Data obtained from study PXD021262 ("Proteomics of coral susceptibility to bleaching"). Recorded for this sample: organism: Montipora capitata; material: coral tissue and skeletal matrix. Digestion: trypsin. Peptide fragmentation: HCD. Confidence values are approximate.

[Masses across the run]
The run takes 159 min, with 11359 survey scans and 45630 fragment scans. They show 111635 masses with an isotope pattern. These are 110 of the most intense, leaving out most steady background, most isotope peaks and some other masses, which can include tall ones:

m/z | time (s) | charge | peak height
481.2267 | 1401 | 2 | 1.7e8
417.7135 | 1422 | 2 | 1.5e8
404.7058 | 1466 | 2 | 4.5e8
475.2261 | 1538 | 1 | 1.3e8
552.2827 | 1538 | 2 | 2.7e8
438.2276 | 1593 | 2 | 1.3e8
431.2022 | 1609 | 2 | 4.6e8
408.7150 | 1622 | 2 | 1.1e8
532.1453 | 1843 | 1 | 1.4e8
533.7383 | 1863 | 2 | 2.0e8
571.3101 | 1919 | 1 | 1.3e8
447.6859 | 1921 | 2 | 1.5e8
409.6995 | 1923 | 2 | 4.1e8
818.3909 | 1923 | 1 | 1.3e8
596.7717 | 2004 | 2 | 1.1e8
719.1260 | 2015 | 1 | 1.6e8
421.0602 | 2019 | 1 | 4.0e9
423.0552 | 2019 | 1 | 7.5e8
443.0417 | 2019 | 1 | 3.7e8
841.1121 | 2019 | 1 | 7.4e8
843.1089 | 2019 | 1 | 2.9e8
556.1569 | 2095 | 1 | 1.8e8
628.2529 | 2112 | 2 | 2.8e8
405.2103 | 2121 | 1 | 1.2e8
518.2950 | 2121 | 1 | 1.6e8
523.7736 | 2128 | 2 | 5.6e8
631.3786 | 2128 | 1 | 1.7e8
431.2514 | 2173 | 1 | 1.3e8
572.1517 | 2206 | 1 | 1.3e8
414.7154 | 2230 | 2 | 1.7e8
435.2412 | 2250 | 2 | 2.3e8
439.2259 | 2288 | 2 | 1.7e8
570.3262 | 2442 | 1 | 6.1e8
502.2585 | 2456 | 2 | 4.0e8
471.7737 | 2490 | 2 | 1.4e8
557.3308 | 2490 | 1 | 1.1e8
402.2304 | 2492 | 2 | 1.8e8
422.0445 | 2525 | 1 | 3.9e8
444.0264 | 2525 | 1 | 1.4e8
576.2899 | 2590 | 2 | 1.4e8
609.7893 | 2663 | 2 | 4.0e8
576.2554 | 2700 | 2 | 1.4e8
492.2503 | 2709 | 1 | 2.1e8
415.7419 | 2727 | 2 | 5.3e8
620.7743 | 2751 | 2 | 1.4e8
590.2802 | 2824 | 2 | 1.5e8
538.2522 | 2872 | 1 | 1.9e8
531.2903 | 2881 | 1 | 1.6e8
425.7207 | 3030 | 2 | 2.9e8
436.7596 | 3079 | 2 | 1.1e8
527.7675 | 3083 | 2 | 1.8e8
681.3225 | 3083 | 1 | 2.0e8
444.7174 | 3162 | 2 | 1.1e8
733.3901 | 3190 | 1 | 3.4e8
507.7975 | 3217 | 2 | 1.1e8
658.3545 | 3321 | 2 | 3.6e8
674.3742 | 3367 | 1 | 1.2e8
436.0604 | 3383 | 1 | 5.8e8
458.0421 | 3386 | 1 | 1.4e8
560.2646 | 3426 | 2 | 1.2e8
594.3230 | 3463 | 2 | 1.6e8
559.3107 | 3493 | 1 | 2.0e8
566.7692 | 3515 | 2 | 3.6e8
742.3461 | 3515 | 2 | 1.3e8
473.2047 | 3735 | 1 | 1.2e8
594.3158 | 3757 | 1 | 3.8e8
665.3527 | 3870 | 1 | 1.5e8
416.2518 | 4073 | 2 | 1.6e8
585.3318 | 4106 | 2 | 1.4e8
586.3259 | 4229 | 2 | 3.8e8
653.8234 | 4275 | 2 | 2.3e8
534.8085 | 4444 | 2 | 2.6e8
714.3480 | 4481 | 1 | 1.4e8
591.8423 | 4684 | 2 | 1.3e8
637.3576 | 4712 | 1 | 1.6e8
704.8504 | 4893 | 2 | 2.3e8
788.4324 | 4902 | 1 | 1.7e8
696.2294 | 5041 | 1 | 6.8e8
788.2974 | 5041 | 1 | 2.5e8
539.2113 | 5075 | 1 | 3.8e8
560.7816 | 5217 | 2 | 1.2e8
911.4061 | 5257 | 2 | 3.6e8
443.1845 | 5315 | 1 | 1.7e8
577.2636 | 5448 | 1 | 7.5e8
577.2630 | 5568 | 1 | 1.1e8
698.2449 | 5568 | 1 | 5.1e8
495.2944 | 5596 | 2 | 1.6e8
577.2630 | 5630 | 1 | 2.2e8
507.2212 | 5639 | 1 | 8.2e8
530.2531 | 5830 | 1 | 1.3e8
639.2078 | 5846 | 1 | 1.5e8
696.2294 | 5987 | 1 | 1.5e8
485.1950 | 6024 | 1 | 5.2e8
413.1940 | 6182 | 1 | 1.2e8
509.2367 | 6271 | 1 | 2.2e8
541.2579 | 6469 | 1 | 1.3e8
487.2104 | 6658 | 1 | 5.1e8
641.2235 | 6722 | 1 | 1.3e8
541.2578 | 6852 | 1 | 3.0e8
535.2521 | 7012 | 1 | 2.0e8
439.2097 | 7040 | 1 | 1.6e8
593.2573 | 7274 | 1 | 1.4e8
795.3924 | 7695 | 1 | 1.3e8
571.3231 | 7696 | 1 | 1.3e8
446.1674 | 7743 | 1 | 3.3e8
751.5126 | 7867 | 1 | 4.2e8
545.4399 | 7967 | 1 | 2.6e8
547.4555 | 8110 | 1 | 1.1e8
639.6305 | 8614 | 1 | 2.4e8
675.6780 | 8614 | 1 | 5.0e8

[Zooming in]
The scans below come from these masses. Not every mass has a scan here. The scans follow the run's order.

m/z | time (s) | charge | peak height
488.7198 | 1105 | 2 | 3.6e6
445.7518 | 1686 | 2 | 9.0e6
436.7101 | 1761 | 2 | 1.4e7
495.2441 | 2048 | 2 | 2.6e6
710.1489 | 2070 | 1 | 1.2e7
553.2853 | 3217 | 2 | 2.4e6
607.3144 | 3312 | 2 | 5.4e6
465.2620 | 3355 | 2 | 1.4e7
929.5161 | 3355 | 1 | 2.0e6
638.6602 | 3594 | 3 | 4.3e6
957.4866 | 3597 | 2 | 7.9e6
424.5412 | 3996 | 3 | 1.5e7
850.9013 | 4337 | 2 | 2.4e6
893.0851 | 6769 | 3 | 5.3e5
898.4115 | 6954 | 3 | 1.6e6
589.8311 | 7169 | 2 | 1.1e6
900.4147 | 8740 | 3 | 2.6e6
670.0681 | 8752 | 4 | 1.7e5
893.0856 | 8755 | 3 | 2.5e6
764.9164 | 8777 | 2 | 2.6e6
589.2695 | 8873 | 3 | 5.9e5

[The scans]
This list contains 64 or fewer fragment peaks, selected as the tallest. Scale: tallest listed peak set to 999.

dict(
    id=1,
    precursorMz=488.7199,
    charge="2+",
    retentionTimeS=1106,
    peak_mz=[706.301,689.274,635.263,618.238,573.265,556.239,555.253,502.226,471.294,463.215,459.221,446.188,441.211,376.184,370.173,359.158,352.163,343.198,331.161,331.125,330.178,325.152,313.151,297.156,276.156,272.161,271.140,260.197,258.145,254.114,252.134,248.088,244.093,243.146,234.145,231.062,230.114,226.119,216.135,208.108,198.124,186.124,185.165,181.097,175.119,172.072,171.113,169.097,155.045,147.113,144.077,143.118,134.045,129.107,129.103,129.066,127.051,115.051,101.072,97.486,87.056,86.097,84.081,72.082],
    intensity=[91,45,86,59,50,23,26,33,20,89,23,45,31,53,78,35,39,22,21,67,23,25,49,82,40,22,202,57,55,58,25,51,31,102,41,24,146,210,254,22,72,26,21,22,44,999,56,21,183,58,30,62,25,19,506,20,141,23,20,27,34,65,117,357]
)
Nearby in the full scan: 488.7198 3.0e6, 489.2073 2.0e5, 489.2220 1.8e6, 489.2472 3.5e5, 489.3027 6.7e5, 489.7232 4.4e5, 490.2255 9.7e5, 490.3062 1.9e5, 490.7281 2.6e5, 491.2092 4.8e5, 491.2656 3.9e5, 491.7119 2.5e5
Suggested sequence: GNVAGDSKND
Reliability: 99%
Identified fragments: 72.082: imm(V), 84.081: imm(K-NH3), 87.056: imm(N), 101.072: internal AG-CO, 129.066: internal AG, 134.045: y1, 143.118: internal VA-CO, 144.077: a2, 155.045: b2-NH3, 171.113: internal VA, 172.072: b2, 198.124: internal SK-H2O, 216.135: internal SK, 231.062: y2-NH3, 243.146: a3, 244.093: internal AGD, 248.088: y2, 254.114: b3-NH3, 271.140: b3, 313.151: internal DSK-H2O, 325.152: b4-NH3, 330.178: internal SKN, 331.125: internal AGDS, 331.161: internal DSK, 359.158: y3-NH3, 376.184: y3, 446.188: y4-NH3, 463.215: y4, 618.238: y6-NH3, 635.263: y6, 689.274: y7-NH3, 706.301: y7

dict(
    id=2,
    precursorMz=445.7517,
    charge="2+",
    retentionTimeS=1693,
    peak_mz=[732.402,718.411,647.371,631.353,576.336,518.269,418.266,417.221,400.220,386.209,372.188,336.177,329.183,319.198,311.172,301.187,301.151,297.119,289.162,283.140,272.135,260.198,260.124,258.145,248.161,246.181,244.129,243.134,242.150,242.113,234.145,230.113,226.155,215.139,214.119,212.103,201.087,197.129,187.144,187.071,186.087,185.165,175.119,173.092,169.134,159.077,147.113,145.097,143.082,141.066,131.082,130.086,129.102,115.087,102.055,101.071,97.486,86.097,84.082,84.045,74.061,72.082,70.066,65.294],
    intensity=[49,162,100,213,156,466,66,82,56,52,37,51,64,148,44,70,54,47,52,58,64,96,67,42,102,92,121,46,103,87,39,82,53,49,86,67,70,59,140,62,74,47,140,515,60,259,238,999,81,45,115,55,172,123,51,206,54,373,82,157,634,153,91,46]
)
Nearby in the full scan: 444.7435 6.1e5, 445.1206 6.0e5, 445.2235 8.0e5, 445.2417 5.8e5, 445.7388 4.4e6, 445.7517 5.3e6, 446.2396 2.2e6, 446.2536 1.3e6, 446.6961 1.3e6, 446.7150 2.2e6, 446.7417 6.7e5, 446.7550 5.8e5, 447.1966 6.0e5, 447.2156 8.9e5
Suggested sequence: TAAASAVATK
Reliability: 99%
Identified fragments: 72.082: imm(V), 74.061: a1, 84.082: imm(K-NH3), 115.087: internal AA-CO, 129.102: y1-H2O, 130.086: y1-NH3, 131.082: internal AS-CO, 141.066: internal AS-H2O, 143.082: internal AA, 145.097: a2, 147.113: y1, 159.077: internal AS, 173.092: b2, 212.103: internal AAS-H2O, 214.119: internal AAA, 230.113: internal AAS, 242.150: internal AVA, 244.129: b3, 248.161: y2, 258.145: internal SAV, 301.151: internal AAAS, 301.187: y3-H2O, 319.198: y3, 329.183: internal ASAV, 418.266: y4, 576.336: y6, 647.371: y7, 718.411: y8

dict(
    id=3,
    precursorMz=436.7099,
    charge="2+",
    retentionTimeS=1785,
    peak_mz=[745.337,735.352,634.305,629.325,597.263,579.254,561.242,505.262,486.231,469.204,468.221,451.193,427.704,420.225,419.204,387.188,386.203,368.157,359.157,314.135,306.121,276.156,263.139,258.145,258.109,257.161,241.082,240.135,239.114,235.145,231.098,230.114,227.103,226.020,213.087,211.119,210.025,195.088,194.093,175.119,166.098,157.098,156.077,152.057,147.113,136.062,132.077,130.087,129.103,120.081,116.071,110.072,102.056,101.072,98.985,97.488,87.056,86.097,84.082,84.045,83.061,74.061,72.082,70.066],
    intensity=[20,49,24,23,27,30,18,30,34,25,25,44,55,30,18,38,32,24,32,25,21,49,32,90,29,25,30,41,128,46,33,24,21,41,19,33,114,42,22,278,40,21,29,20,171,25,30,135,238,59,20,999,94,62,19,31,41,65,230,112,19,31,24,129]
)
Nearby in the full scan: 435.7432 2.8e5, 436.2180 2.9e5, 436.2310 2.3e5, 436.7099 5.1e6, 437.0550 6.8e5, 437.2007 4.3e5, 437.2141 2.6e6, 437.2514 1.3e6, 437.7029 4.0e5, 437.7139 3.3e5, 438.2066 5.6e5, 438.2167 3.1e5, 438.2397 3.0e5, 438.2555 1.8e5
Suggested sequence: HTETQEK
Reliability: 99%
Identified fragments: 74.061: imm(T), 84.045: imm(E-H2O), 84.082: imm(K-NH3), 101.072: imm(Q), 102.056: imm(E), 110.072: imm(H), 129.103: y1-H2O, 130.087: y1-NH3, 147.113: y1, 211.119: a2, 213.087: internal TE-H2O, 230.114: internal TQ, 231.098: internal TE, 239.114: b2, 258.109: internal QE, 258.145: y2-H2O, 276.156: y2, 359.157: internal ETQ, 368.157: b3, 386.203: y3-H2O, 387.188: y3-NH3, 427.704: prec-H2O++, 451.193: b4-H2O, 469.204: b4, 505.262: y4, 579.254: b5-H2O, 597.263: b5, 634.305: y5, 735.352: y6

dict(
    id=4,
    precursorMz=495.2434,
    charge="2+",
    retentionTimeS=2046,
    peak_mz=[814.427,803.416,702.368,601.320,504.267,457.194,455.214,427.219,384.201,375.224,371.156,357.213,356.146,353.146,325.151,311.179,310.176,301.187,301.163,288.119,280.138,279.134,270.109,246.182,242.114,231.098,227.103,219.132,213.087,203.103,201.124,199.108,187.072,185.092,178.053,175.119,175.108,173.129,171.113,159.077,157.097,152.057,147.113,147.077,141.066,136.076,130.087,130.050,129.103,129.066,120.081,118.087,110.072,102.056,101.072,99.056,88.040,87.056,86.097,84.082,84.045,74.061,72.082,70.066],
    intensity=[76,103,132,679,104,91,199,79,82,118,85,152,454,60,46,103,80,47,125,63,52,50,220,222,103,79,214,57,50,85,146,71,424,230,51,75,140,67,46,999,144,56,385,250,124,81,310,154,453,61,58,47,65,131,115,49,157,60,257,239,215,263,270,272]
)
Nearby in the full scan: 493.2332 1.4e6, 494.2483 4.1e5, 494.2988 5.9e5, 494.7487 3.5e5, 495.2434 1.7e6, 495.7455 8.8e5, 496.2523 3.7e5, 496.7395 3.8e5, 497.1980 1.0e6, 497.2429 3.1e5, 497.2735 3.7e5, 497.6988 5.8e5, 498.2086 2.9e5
Suggested sequence: DATTPEEVK
Reliability: 99%
Identified fragments: 70.066: imm(P), 72.082: imm(V), 74.061: imm(T), 84.045: imm(E-H2O), 84.082: imm(K-NH3), 88.040: a1, 102.056: imm(E), 129.103: y1-H2O, 130.087: y1-NH3, 147.113: y1, 159.077: a2, 171.113: internal TP-CO, 175.108: internal TT-CO, 185.092: internal TT-H2O, 187.072: b2, 199.108: internal TP, 203.103: internal TT, 227.103: internal PE, 246.182: y2, 270.109: b3-H2O, 288.119: b3, 301.163: y5++, 356.146: internal PEE, 357.213: y3-H2O, 371.156: b4-H2O, 375.224: y3, 455.214: internal PEEV, 457.194: internal TPEE, 504.267: y4, 601.320: y5, 702.368: y6, 803.416: y7

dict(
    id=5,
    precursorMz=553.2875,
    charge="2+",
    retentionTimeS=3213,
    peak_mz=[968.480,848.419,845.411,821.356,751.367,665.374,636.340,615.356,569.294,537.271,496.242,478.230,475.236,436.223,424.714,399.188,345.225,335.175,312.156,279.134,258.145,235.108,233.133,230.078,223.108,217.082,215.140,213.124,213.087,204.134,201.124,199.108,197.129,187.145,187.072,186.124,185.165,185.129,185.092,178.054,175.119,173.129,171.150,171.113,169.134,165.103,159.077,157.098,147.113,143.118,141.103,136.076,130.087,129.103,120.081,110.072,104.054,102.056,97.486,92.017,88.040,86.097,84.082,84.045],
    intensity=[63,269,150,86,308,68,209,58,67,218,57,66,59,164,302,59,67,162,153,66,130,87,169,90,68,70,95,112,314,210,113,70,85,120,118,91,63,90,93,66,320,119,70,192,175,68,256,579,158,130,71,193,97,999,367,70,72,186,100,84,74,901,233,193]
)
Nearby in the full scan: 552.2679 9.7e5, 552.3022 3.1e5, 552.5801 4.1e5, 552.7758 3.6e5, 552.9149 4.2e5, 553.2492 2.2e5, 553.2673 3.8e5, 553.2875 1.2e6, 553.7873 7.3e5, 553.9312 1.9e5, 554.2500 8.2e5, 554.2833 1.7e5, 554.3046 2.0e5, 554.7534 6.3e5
Suggested sequence: GVTPDVTTMGK
Reliability: 90%
Identified fragments: 84.082: imm(K-NH3), 88.040: imm(D), 104.054: imm(M), 129.103: a2, 130.087: y1-NH3, 147.113: y1, 157.098: b2, 186.124: y2-H2O, 204.134: y2, 258.145: b3, 312.156: internal PDV, 335.175: y3, 424.714: y8++, 436.223: y4, 475.236: y9++, 537.271: y5, 569.294: b6, 636.340: y6, 751.367: y7, 848.419: y8

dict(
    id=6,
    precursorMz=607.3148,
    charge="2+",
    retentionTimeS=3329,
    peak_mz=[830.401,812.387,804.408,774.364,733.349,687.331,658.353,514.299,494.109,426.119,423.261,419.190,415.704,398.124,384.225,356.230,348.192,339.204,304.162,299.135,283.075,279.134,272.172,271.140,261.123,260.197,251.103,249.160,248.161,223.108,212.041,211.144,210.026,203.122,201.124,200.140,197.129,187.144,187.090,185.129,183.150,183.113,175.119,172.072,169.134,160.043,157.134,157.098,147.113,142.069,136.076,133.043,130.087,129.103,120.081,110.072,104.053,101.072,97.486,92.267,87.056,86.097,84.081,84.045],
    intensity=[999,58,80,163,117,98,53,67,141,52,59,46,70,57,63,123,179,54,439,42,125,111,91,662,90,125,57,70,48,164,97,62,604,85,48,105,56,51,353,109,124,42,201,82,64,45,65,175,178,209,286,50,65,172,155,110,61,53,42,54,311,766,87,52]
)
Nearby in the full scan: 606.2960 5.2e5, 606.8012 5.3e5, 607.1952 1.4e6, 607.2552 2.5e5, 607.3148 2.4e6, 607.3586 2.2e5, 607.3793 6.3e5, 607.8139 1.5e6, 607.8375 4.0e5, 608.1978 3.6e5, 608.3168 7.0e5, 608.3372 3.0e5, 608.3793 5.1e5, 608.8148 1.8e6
Suggested sequence: VGNLPSNIDER
Reliability: 99%
Identified fragments: 84.045: imm(E-H2O), 86.097: imm(L/I), 87.056: imm(N), 129.103: a2, 157.098: b2, 175.119: y1, 271.140: b3, 299.135: internal PSN, 304.162: y2, 356.230: a4, 384.225: b4, 415.704: y7++, 419.190: y3, 733.349: y6, 812.387: y7-H2O, 830.401: y7

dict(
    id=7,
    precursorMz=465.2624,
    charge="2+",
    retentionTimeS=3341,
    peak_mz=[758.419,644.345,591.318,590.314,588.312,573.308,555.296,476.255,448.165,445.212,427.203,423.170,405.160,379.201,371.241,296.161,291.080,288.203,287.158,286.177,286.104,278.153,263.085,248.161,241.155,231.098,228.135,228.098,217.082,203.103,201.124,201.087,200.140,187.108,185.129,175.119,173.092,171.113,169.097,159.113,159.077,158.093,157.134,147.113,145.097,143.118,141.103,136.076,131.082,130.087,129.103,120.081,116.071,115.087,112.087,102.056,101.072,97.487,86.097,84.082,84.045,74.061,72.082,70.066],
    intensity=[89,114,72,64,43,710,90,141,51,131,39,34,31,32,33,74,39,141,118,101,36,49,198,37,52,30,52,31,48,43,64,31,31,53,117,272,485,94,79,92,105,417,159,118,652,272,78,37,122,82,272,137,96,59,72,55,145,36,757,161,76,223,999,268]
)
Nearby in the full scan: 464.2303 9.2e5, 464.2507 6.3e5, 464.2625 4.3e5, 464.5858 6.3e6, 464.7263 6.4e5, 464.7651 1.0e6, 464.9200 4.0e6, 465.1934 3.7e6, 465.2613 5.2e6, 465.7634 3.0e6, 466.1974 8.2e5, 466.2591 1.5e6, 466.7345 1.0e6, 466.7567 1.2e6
Suggested sequence: TALAPPTMK
Reliability: 99%
Identified fragments: 70.066: imm(P), 74.061: a1, 84.082: imm(K-NH3), 86.097: imm(L/I), 129.103: y1-H2O, 130.087: y1-NH3, 141.103: internal AP-CO, 145.097: a2, 147.113: y1, 157.134: internal AL-CO, 169.097: internal AP, 173.092: b2, 185.129: internal AL, 278.153: y2, 286.177: b3, 287.158: y5++, 296.161: internal PPT, 379.201: y3, 427.203: internal PPTM, 476.255: y4, 555.296: y5-H2O, 573.308: y5, 644.345: y6

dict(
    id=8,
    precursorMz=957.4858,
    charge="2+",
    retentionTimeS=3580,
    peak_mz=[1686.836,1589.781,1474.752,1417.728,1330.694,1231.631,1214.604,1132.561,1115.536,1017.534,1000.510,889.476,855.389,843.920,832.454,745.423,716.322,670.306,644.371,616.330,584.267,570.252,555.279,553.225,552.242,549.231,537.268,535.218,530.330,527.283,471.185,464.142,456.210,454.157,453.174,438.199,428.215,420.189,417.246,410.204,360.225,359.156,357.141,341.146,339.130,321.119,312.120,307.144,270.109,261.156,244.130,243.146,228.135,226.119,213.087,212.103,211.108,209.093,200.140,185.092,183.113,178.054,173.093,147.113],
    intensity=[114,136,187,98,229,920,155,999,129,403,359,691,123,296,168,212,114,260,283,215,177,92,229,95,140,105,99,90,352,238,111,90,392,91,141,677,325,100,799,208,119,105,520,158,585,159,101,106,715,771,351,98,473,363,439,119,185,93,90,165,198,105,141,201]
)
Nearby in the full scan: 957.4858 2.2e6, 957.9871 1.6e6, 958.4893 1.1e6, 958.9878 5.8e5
Suggested sequence: INPDGSVVDQGSTNLGVNK
Reliability: 99%
Identified fragments: 147.113: y1, 185.092: internal PD-CO, 200.140: a2, 211.108: b2-NH3, 212.103: internal NP, 213.087: internal PD, 228.135: b2, 243.146: y2-H2O, 244.130: y2-NH3, 261.156: y2, 270.109: internal PDG, 357.141: internal PDGS, 359.156: internal DGSV, 360.225: y3, 417.246: y4, 456.210: internal PDGSV, 530.330: y5, 555.279: internal PDGSVV, 584.267: b6, 644.371: y6, 745.423: y7, 832.454: y8, 843.920: y17++, 889.476: y9, 1000.510: y10-NH3, 1017.534: y10, 1115.536: y11-NH3, 1132.561: y11, 1214.604: y12-NH3, 1231.631: y12, 1330.694: y13, 1417.728: y14, 1474.752: y15, 1589.781: y16, 1686.836: y17

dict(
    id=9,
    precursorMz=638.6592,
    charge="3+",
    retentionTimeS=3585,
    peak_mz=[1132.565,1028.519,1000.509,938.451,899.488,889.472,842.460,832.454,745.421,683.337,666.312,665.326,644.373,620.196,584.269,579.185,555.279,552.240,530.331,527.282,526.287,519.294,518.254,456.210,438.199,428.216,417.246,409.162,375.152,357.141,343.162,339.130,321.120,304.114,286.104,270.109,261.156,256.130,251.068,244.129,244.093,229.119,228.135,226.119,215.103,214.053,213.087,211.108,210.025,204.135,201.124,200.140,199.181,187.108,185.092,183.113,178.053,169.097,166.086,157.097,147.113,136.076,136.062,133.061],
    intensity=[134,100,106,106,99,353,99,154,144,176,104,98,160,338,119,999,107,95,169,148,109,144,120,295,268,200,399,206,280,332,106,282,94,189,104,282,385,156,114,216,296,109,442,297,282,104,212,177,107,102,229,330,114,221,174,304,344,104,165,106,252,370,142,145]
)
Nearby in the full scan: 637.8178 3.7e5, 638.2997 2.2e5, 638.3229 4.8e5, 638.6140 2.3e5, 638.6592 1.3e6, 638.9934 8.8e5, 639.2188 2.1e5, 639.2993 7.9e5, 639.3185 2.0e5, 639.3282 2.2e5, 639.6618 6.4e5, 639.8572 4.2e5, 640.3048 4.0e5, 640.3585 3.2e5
The same neutral mass as scan 8, at another charge and at about the same time. The peaks in common include scan 8's y2, y4, y5, y6, y7, y8, y9 and y11.
Suggested sequence: INPDGSVVDQGSTNLGVNK
Reliability: 99%
Identified fragments: 147.113: y1, 200.140: a2, 211.108: b2-NH3, 228.135: b2, 244.129: y2-NH3, 261.156: y2, 270.109: internal PDG, 343.162: internal VDQ, 357.141: internal PDGS, 417.246: y4, 456.210: internal PDGSV, 530.331: y5, 555.279: internal PDGSVV, 584.269: b6, 644.373: y6, 665.326: b7-H2O, 666.312: b7-NH3, 683.337: b7, 745.421: y7, 832.454: y8, 889.472: y9, 1000.509: y10-NH3, 1132.565: y11

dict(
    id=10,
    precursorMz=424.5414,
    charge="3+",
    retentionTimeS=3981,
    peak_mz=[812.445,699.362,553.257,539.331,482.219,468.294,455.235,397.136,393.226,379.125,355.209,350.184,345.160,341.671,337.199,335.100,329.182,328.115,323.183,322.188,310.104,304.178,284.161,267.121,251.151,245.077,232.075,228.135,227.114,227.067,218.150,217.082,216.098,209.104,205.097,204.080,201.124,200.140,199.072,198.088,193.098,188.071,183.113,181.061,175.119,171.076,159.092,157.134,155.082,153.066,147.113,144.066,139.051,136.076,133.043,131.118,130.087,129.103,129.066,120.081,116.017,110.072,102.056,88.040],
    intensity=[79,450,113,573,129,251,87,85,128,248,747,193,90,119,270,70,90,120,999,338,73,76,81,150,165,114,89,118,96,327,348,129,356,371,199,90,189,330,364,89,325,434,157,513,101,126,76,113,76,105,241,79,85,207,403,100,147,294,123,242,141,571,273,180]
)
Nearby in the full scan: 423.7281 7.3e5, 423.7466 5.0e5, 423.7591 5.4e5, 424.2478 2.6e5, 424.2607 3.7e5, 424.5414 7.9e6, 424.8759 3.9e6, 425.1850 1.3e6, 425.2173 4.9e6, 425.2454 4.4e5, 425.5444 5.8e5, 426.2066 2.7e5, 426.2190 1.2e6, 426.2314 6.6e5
Suggested sequence: EDTNLC[Carbamidomethyl]AIHAK
Reliability: 99%
Identified fragments: 88.040: imm(D), 102.056: a1, 110.072: imm(H), 129.103: y1-H2O, 130.087: y1-NH3, 133.043: imm(C(cam)), 147.113: y1, 200.140: y2-H2O, 201.124: y2-NH3, 217.082: a2, 218.150: y2, 227.067: b2-H2O, 245.077: b2, 322.188: internal AIH, 328.115: b3-H2O, 329.182: internal TNL, 337.199: y3-H2O, 341.671: y6-NH3++, 345.160: internal LC[Carbamidomethyl]A, 350.184: y6++, 355.209: y3, 393.226: internal AIHA, 455.235: y8-NH3++, 468.294: y4, 482.219: internal C[Carbamidomethyl]AIH, 539.331: y5, 699.362: y6, 812.445: y7

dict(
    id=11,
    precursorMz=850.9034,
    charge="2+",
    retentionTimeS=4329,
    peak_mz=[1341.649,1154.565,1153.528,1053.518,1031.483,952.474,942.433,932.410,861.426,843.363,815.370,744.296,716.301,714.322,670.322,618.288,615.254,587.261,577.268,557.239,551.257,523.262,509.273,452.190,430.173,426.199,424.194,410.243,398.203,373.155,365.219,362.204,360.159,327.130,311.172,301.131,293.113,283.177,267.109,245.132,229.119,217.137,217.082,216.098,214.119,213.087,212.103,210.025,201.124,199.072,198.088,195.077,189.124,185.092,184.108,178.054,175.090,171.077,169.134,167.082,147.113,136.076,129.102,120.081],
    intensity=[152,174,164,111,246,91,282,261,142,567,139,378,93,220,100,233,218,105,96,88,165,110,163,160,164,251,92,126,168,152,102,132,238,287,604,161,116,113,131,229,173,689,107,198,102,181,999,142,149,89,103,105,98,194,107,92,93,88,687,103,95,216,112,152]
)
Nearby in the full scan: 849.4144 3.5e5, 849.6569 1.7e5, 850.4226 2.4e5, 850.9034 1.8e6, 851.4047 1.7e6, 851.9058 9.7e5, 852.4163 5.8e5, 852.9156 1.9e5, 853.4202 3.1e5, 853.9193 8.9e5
Suggested sequence: IMDPNVVGQEHYEVA
Reliability: 85%
Next best: none of these (15%)
Identified fragments: 136.076: imm(Y), 189.124: y2, 217.137: a2, 245.132: b2, 360.159: b3, 618.288: y5, 670.322: b6, 932.410: y8, 1031.483: y9, 1341.649: y12

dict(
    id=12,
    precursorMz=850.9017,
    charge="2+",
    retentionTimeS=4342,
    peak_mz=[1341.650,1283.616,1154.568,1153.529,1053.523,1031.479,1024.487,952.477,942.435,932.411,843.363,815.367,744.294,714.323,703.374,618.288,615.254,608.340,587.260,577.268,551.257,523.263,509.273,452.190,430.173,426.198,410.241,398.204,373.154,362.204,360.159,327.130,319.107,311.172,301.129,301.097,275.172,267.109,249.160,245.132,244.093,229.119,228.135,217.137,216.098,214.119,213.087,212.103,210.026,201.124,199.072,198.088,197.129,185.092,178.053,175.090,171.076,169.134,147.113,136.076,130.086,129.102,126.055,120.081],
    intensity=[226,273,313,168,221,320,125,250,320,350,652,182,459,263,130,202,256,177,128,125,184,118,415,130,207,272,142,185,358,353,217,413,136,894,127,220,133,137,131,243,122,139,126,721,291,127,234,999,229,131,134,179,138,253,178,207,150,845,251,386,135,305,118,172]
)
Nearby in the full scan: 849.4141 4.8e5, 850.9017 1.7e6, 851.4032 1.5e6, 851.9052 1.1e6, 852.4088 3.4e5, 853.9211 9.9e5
The same precursor as scan 11 and at about the same time. The peaks in common include scan 11's b2, b3, y5, y8, y9 and y12.
Suggested sequence: IMDPNVVGQEHYEVA
Reliability: 75%
Next best: none of these (25%)
Identified fragments: 136.076: imm(Y), 217.137: a2, 245.132: b2, 360.159: b3, 618.288: y5, 932.411: y8, 1031.479: y9, 1341.650: y12

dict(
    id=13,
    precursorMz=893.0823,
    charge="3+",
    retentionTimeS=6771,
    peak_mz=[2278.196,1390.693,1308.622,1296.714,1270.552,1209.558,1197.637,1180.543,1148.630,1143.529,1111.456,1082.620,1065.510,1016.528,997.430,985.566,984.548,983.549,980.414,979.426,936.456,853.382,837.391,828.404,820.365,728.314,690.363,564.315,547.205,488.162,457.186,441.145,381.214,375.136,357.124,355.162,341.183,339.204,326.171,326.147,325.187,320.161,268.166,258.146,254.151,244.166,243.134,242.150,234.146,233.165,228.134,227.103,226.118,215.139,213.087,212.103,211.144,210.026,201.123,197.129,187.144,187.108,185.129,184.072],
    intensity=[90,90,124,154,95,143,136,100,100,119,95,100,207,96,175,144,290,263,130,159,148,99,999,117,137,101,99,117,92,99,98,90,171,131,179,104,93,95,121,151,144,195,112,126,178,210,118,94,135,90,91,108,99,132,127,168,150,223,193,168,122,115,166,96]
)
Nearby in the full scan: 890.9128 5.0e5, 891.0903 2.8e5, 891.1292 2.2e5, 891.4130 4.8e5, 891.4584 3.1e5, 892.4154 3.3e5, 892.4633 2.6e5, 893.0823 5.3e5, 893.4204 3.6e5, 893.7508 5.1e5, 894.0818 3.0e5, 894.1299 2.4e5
Suggested sequence: ATVM[Oxidation]DVYNSMAAVVDGTVPNNMFSK
Reliability: 90%
Identified fragments: 234.146: y2, 242.150: internal AAV, 244.166: a3, 254.151: b3-H2O, 258.146: internal GTV, 326.147: internal PNN, 381.214: y3, 457.186: internal PNNM, 820.365: y7-NH3, 837.391: y7, 936.456: y8, 979.426: b9-H2O, 980.414: b9-NH3, 997.430: b9, 1111.456: b10-NH3, 1209.558: y11, 1270.552: b12, 1308.622: y12

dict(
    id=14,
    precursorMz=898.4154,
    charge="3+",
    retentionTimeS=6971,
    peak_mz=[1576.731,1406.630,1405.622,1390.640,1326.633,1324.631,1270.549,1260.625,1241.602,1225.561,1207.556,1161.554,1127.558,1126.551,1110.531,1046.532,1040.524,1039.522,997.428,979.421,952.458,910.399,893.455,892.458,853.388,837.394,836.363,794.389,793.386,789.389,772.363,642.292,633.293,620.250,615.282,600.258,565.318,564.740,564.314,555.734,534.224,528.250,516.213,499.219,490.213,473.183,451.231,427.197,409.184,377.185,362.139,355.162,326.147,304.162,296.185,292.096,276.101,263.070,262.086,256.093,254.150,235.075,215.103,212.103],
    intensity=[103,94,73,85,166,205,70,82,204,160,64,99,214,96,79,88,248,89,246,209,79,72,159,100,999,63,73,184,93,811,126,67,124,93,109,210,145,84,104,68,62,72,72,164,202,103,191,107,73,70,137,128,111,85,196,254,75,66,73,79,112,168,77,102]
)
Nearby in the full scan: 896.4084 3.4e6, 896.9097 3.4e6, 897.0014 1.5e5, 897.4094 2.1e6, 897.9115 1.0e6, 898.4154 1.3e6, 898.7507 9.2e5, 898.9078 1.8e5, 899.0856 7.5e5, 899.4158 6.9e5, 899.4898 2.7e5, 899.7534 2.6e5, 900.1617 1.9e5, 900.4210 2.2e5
Relative to scan 13, this peptide measures about 16.00 Da heavier. Shared peaks include scan 13's b9 and b12. Moved by the same mass: that scan's y7 to 853.388, y8 to 952.458, y11 to 1225.561, y12 to 1324.631.
Suggested sequence: ATVM[Oxidation]DVYNSMAAVVDGTVPNNM[Oxidation]FSK
Reliability: 99%
Identified fragments: 254.150: b3-H2O, 326.147: internal PNN, 362.139: internal VM[Oxidation]D, 377.185: internal VYN, 427.197: y7++, 473.183: internal PNNM[Oxidation], 516.213: b5-H2O, 528.250: y4, 534.224: b5, 615.282: b6-H2O, 620.250: internal PNNM[Oxidation]F, 633.293: b6, 642.292: y5, 789.389: y7-CH4SO, 836.363: y7-NH3, 853.388: y7, 910.399: b8, 952.458: y8, 979.421: b9-H2O, 997.428: b9, 1046.532: y10-CH4SO, 1110.531: y10, 1161.554: y11-CH4SO, 1207.556: y11-H2O, 1225.561: y11, 1260.625: y12-CH4SO, 1270.549: b12, 1324.631: y12, 1576.731: b16-CH4SO

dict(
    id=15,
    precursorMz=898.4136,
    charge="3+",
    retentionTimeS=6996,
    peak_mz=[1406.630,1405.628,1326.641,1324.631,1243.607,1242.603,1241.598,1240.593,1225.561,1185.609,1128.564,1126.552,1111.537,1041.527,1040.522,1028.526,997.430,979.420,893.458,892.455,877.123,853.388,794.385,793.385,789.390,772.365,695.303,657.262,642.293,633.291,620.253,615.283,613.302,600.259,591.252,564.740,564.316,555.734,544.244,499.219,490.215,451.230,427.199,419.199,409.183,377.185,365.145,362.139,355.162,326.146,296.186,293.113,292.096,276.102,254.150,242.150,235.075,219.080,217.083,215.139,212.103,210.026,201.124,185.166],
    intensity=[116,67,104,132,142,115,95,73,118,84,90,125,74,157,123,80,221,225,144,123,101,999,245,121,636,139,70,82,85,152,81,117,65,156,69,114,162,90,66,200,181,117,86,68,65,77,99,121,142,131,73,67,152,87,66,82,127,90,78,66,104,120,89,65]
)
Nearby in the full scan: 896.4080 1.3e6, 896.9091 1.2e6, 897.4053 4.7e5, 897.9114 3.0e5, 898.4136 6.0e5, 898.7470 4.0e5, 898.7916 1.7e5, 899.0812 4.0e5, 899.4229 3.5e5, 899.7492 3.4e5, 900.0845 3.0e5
The same precursor as scan 14 and at about the same time. Recurring here: that scan's b6, b9, y5, y7, y7++, y11 and y12.
Suggested sequence: ATVM[Oxidation]DVYNSMAAVVDGTVPNNM[Oxidation]FSK
Reliability: 90%
Identified fragments: 242.150: internal AAV, 254.150: b3-H2O, 326.146: internal PNN, 362.139: internal VM[Oxidation]D, 365.145: internal YNS, 377.185: internal VYN, 419.199: b4, 427.199: y7++, 615.283: b6-H2O, 620.253: internal PNNM[Oxidation]F, 633.291: b6, 642.293: y5, 789.390: y7-CH4SO, 853.388: y7, 979.420: b9-H2O, 997.430: b9, 1225.561: y11, 1324.631: y12

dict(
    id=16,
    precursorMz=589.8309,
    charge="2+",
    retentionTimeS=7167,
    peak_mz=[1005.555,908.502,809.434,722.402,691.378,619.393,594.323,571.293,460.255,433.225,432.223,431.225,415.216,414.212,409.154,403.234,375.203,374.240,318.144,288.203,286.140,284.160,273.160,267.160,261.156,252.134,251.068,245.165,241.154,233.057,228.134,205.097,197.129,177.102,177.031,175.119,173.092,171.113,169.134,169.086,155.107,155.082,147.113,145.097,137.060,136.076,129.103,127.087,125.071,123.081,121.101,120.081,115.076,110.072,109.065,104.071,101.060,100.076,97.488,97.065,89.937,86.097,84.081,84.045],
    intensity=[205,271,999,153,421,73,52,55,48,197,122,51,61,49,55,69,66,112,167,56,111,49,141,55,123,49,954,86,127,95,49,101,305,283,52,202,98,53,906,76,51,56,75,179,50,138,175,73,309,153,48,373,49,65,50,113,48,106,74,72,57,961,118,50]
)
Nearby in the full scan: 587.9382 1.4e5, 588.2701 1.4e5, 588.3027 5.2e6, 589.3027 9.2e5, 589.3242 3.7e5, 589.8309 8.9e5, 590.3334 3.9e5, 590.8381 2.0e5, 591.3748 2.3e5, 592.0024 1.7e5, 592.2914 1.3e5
Suggested sequence: GFLGLPGYLGGK
Reliability: 85%
Next best: none of these (15%)
Identified fragments: 84.081: imm(K-NH3), 86.097: imm(L/I), 120.081: imm(F), 129.103: y1-H2O, 136.076: imm(Y), 147.113: y1, 177.102: a2, 205.097: b2, 228.134: internal LGG, 261.156: y3, 318.144: internal PGY, 374.240: y4, 375.203: b4, 594.323: y6, 691.378: y7

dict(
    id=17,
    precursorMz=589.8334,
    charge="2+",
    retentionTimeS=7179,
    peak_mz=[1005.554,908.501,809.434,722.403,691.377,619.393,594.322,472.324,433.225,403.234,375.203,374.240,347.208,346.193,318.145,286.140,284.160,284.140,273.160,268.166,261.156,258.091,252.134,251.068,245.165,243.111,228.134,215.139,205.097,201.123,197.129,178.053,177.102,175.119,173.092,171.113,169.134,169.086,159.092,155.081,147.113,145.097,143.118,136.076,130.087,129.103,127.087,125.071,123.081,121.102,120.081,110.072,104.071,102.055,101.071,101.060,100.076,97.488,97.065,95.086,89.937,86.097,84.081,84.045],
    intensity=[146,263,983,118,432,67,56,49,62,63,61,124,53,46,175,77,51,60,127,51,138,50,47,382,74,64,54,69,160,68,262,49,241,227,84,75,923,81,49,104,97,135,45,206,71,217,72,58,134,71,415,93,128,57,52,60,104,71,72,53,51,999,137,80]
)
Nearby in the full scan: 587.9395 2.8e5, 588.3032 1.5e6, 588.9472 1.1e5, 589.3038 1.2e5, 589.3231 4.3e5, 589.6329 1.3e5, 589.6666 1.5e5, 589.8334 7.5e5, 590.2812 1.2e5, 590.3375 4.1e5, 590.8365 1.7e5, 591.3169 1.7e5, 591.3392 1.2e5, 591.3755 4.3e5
The same precursor as scan 16 and at about the same time. Recurring here: that scan's b2, b4, y1, y3, y4, y6 and y7.
Suggested sequence: GFLGLPGYLGGK
Reliability: 99%
Identified fragments: 84.081: imm(K-NH3), 86.097: imm(L/I), 120.081: imm(F), 129.103: y1-H2O, 130.087: y1-NH3, 136.076: imm(Y), 147.113: y1, 177.102: a2, 205.097: b2, 228.134: internal LGG, 261.156: y3, 268.166: internal GLP, 318.145: internal PGY, 346.193: y7++, 347.208: a4, 374.240: y4, 375.203: b4, 594.322: y6, 691.377: y7

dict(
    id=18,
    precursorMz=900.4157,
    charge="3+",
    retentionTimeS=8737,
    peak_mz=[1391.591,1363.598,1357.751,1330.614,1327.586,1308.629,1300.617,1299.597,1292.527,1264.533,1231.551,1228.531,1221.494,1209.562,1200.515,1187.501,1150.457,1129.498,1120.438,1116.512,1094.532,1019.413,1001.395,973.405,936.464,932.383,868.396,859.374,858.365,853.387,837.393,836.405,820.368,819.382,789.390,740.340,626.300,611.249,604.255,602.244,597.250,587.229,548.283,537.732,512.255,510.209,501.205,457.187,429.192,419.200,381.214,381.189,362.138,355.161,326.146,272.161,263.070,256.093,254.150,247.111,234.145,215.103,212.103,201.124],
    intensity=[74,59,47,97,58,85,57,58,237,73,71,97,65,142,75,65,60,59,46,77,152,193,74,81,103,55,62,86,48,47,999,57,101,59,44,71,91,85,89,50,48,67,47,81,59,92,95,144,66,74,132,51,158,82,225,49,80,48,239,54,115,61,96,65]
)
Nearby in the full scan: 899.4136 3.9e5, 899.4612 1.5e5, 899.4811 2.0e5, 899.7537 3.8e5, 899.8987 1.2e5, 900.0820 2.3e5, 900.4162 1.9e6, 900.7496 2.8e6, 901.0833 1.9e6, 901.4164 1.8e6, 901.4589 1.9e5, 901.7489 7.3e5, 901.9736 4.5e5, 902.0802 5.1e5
Relative to scan 13, this peptide measures about 22.00 Da heavier. The peaks in common include that scan's y2, y3, y7, y8, y11 and y12. Shifted by that mass: scan 13's b9 to 1019.413, b12 to 1292.527.
Suggested sequence: ATVM[Oxidation]DVYNSMAAVVDGTVPNNMFSK and a sodium ion in place of a proton (+21.982 Da), position not fixed by the fragments
Reliability: 90%
Identified fragments: 201.124: internal TV, 212.103: internal PN, 215.103: internal VD, 234.145: y2, 247.111: internal VM[Oxidation], 254.150: b3-H2O, 272.161: b3, 326.146: internal PNN, 381.214: y3, 419.200: b4, 457.187: internal PNNM, 512.255: y4, 604.255: internal PNNMF, 626.300: y5, 740.340: y6, 819.382: y7-H2O, 820.368: y7-NH3, 837.393: y7, 932.383: b8, 936.464: y8, 1001.395: b9-H2O, 1019.413: b9, 1094.532: y10, 1150.457: b10, 1209.562: y11, 1221.494: b11, 1228.531: b12-CH4SO, 1264.533: a12, 1292.527: b12, 1308.629: y12, 1363.598: a13, 1391.591: b13

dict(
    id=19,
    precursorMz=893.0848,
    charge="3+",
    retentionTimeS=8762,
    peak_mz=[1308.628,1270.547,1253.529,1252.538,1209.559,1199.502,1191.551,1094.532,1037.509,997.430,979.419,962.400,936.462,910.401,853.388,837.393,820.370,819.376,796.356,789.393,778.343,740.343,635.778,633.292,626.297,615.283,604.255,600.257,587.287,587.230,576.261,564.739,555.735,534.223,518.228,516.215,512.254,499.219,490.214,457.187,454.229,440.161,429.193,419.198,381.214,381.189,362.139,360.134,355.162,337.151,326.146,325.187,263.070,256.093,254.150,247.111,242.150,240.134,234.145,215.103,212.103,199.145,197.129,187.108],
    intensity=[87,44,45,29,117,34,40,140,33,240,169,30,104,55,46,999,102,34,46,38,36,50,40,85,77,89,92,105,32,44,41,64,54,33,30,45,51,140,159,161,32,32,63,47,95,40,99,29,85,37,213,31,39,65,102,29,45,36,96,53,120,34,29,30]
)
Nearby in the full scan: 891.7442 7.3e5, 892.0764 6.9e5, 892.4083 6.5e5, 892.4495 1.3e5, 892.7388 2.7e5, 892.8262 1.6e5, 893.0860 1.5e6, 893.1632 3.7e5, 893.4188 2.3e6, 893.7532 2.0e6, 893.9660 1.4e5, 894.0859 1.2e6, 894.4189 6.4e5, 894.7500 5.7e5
Same precursor as scan 13, but 33 min later. Recurring here: scan 13's b9, b12, y2, y3, y7, y8, y11 and y12.
Suggested sequence: ATVM[Oxidation]DVYNSMAAVVDGTVPNNMFSK
Reliability: 99%
Identified fragments: 187.108: internal DV-CO, 197.129: internal VP, 199.145: internal VV, 212.103: internal PN, 215.103: internal DV, 234.145: y2, 242.150: internal AAV, 247.111: internal VM[Oxidation], 254.150: b3-H2O, 263.070: internal M[Oxidation]D, 326.146: internal PNN, 360.134: internal NNM, 362.139: internal VM[Oxidation]D, 381.214: y3, 419.198: b4, 457.187: internal PNNM, 512.254: y4, 516.215: b5-H2O, 534.223: b5, 604.255: internal PNNMF, 615.283: b6-H2O, 626.297: y5, 633.292: b6, 740.343: y6, 778.343: b7-H2O, 796.356: b7, 819.376: y7-H2O, 820.370: y7-NH3, 837.393: y7, 910.401: b8, 936.462: y8, 979.419: b9-H2O, 997.430: b9, 1037.509: y9, 1094.532: y10, 1191.551: y11-H2O, 1199.502: b11, 1209.559: y11, 1252.538: b12-H2O, 1253.529: b12-NH3, 1270.547: b12, 1308.628: y12

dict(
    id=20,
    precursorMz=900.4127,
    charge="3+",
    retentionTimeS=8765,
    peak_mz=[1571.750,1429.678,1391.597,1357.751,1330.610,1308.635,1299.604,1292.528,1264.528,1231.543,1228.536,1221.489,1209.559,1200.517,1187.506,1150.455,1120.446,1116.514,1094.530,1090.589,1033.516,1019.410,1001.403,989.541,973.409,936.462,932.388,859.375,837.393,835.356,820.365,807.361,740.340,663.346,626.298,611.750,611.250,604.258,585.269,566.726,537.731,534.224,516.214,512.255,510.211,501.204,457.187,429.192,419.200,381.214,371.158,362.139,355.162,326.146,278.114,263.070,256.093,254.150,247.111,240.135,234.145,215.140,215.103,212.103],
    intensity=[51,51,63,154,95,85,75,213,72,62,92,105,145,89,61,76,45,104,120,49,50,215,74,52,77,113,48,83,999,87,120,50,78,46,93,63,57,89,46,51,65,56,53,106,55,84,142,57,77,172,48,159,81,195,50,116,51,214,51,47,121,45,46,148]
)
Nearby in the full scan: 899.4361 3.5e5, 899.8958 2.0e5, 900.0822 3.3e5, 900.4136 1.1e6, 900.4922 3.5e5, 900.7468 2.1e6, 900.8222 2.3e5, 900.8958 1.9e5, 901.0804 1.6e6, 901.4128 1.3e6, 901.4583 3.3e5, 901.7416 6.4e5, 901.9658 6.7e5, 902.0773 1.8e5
Same precursor as scan 18 and at about the same time. Recurring here: that scan's y4, y5, y6, y7, y8, y10, y11 and y12.
Suggested sequence: ATVM[Oxidation]DVYNSMAAVVDGTVPNNMFSK plus a sodium ion in place of a proton (+21.982 Da), site not determined
Reliability: 90%
Identified fragments: 212.103: internal PN, 215.103: internal VD, 234.145: y2, 247.111: internal VM[Oxidation], 254.150: b3-H2O, 278.114: internal YN, 326.146: internal PNN, 381.214: y3, 419.200: b4, 457.187: internal PNNM, 512.255: y4, 604.258: internal PNNMF, 626.298: y5, 740.340: y6, 820.365: y7-NH3, 837.393: y7, 932.388: b8, 936.462: y8, 1001.403: b9-H2O, 1019.410: b9, 1094.530: y10, 1150.455: b10, 1209.559: y11, 1221.489: b11, 1228.536: b12-CH4SO, 1264.528: a12, 1292.528: b12, 1308.635: y12, 1391.597: b13

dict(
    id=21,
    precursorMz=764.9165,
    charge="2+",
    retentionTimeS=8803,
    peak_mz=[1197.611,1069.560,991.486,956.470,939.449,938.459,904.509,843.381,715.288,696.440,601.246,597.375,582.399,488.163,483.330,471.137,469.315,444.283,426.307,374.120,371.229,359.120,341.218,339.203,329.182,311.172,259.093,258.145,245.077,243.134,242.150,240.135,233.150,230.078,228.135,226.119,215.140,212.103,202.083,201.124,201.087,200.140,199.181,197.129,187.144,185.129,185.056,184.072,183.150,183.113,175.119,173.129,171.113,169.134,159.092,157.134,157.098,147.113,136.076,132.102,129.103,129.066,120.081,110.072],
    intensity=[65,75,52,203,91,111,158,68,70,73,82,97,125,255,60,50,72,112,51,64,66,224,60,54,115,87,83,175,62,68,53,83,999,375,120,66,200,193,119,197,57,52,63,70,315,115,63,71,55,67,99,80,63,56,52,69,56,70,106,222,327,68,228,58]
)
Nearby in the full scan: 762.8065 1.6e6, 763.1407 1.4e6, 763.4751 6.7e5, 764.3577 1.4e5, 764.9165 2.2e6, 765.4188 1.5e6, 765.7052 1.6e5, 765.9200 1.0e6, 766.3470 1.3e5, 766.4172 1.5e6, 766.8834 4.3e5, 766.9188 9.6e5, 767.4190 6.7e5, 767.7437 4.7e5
Suggested sequence: NDEELNKLLAGVTI
Reliability: 99%
Identified fragments: 129.066: internal AG, 129.103: internal GV-CO, 132.102: y1, 157.098: internal GV, 157.134: internal LA-CO, 173.129: internal VT-CO, 183.113: internal VT-H2O, 185.129: internal LA, 200.140: internal LN-CO, 201.124: internal VT, 202.083: a2, 215.140: y2-H2O, 228.135: internal LN, 230.078: b2, 233.150: y2, 240.135: internal GVT-H2O, 242.150: internal LAG, 243.134: internal EL, 245.077: internal DE, 258.145: internal GVT, 259.093: internal EE, 329.182: internal AGVT, 341.218: internal LAGV, 359.120: b3, 371.229: y4-H2O, 374.120: internal DEE, 426.307: internal KLLA, 469.315: internal LNKL, 471.137: b4-NH3, 488.163: b4, 601.246: b5, 715.288: b6, 843.381: b7, 938.459: b8-H2O, 939.449: b8-NH3, 956.470: b8, 1069.560: b9, 1197.611: b11

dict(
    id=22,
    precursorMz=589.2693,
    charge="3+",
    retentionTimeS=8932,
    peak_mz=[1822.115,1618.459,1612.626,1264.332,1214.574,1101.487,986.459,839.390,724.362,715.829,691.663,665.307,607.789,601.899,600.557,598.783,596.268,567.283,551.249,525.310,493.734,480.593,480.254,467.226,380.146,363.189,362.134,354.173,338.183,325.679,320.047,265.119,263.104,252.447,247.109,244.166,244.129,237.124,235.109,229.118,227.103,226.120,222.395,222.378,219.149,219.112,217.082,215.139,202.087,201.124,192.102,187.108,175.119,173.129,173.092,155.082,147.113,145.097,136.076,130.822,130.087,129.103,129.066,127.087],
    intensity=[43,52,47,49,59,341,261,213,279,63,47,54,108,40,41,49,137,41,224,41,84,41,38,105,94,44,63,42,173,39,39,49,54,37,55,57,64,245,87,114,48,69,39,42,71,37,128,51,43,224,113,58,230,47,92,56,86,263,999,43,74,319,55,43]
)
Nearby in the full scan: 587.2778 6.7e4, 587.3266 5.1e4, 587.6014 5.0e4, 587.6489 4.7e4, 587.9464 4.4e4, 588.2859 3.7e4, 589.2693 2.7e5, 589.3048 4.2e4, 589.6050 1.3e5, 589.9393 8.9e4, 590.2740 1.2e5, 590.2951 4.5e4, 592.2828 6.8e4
Suggested sequence: ATYTDIDFDKEEYR
Reliability: 99%
Identified fragments: 136.076: imm(Y), 145.097: a2, 155.082: b2-H2O, 173.092: b2, 175.119: y1, 201.124: internal DI-CO, 217.082: internal TD, 229.118: internal DI, 235.109: internal DF-CO, 237.124: internal TY-CO, 244.129: internal DK, 247.109: internal TY-H2O, 263.104: internal DF, 265.119: internal TY, 338.183: y2, 354.173: y5-NH3++, 362.134: internal YTD-H2O, 380.146: internal YTD, 467.226: y3, 493.734: y7++, 551.249: y8++, 596.268: y4, 598.783: y9-H2O++, 607.789: y9++, 715.829: y11++, 724.362: y5, 839.390: y6, 986.459: y7, 1101.487: y8, 1214.574: y9

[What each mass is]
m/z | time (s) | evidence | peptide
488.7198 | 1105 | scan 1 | GNVAGDSKND
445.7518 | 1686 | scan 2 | TAAASAVATK
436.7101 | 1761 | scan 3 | HTETQEK
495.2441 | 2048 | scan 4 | DATTPEEVK
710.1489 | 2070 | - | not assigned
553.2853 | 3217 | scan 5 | GVTPDVTTMGK
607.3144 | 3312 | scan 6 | VGNLPSNIDER
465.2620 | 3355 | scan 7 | TALAPPTMK
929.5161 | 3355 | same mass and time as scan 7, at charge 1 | TALAPPTMK
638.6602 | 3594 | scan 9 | INPDGSVVDQGSTNLGVNK
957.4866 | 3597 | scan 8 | INPDGSVVDQGSTNLGVNK
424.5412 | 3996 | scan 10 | EDTNLC[Carbamidomethyl]AIHAK
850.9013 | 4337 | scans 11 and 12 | IMDPNVVGQEHYEVA
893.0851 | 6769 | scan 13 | ATVM[Oxidation]DVYNSMAAVVDGTVPNNMFSK
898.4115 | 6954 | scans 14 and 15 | ATVM[Oxidation]DVYNSMAAVVDGTVPNNM[Oxidation]FSK
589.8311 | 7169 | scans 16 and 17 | GFLGLPGYLGGK
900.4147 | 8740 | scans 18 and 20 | ATVM[Oxidation]DVYNSMAAVVDGTVPNNMFSK + a sodium ion in place of a proton (+21.982 Da) (site open)
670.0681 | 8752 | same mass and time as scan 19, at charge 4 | ATVM[Oxidation]DVYNSMAAVVDGTVPNNMFSK
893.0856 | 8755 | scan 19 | ATVM[Oxidation]DVYNSMAAVVDGTVPNNMFSK
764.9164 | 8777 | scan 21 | NDEELNKLLAGVTI
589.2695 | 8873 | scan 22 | ATYTDIDFDKEEYR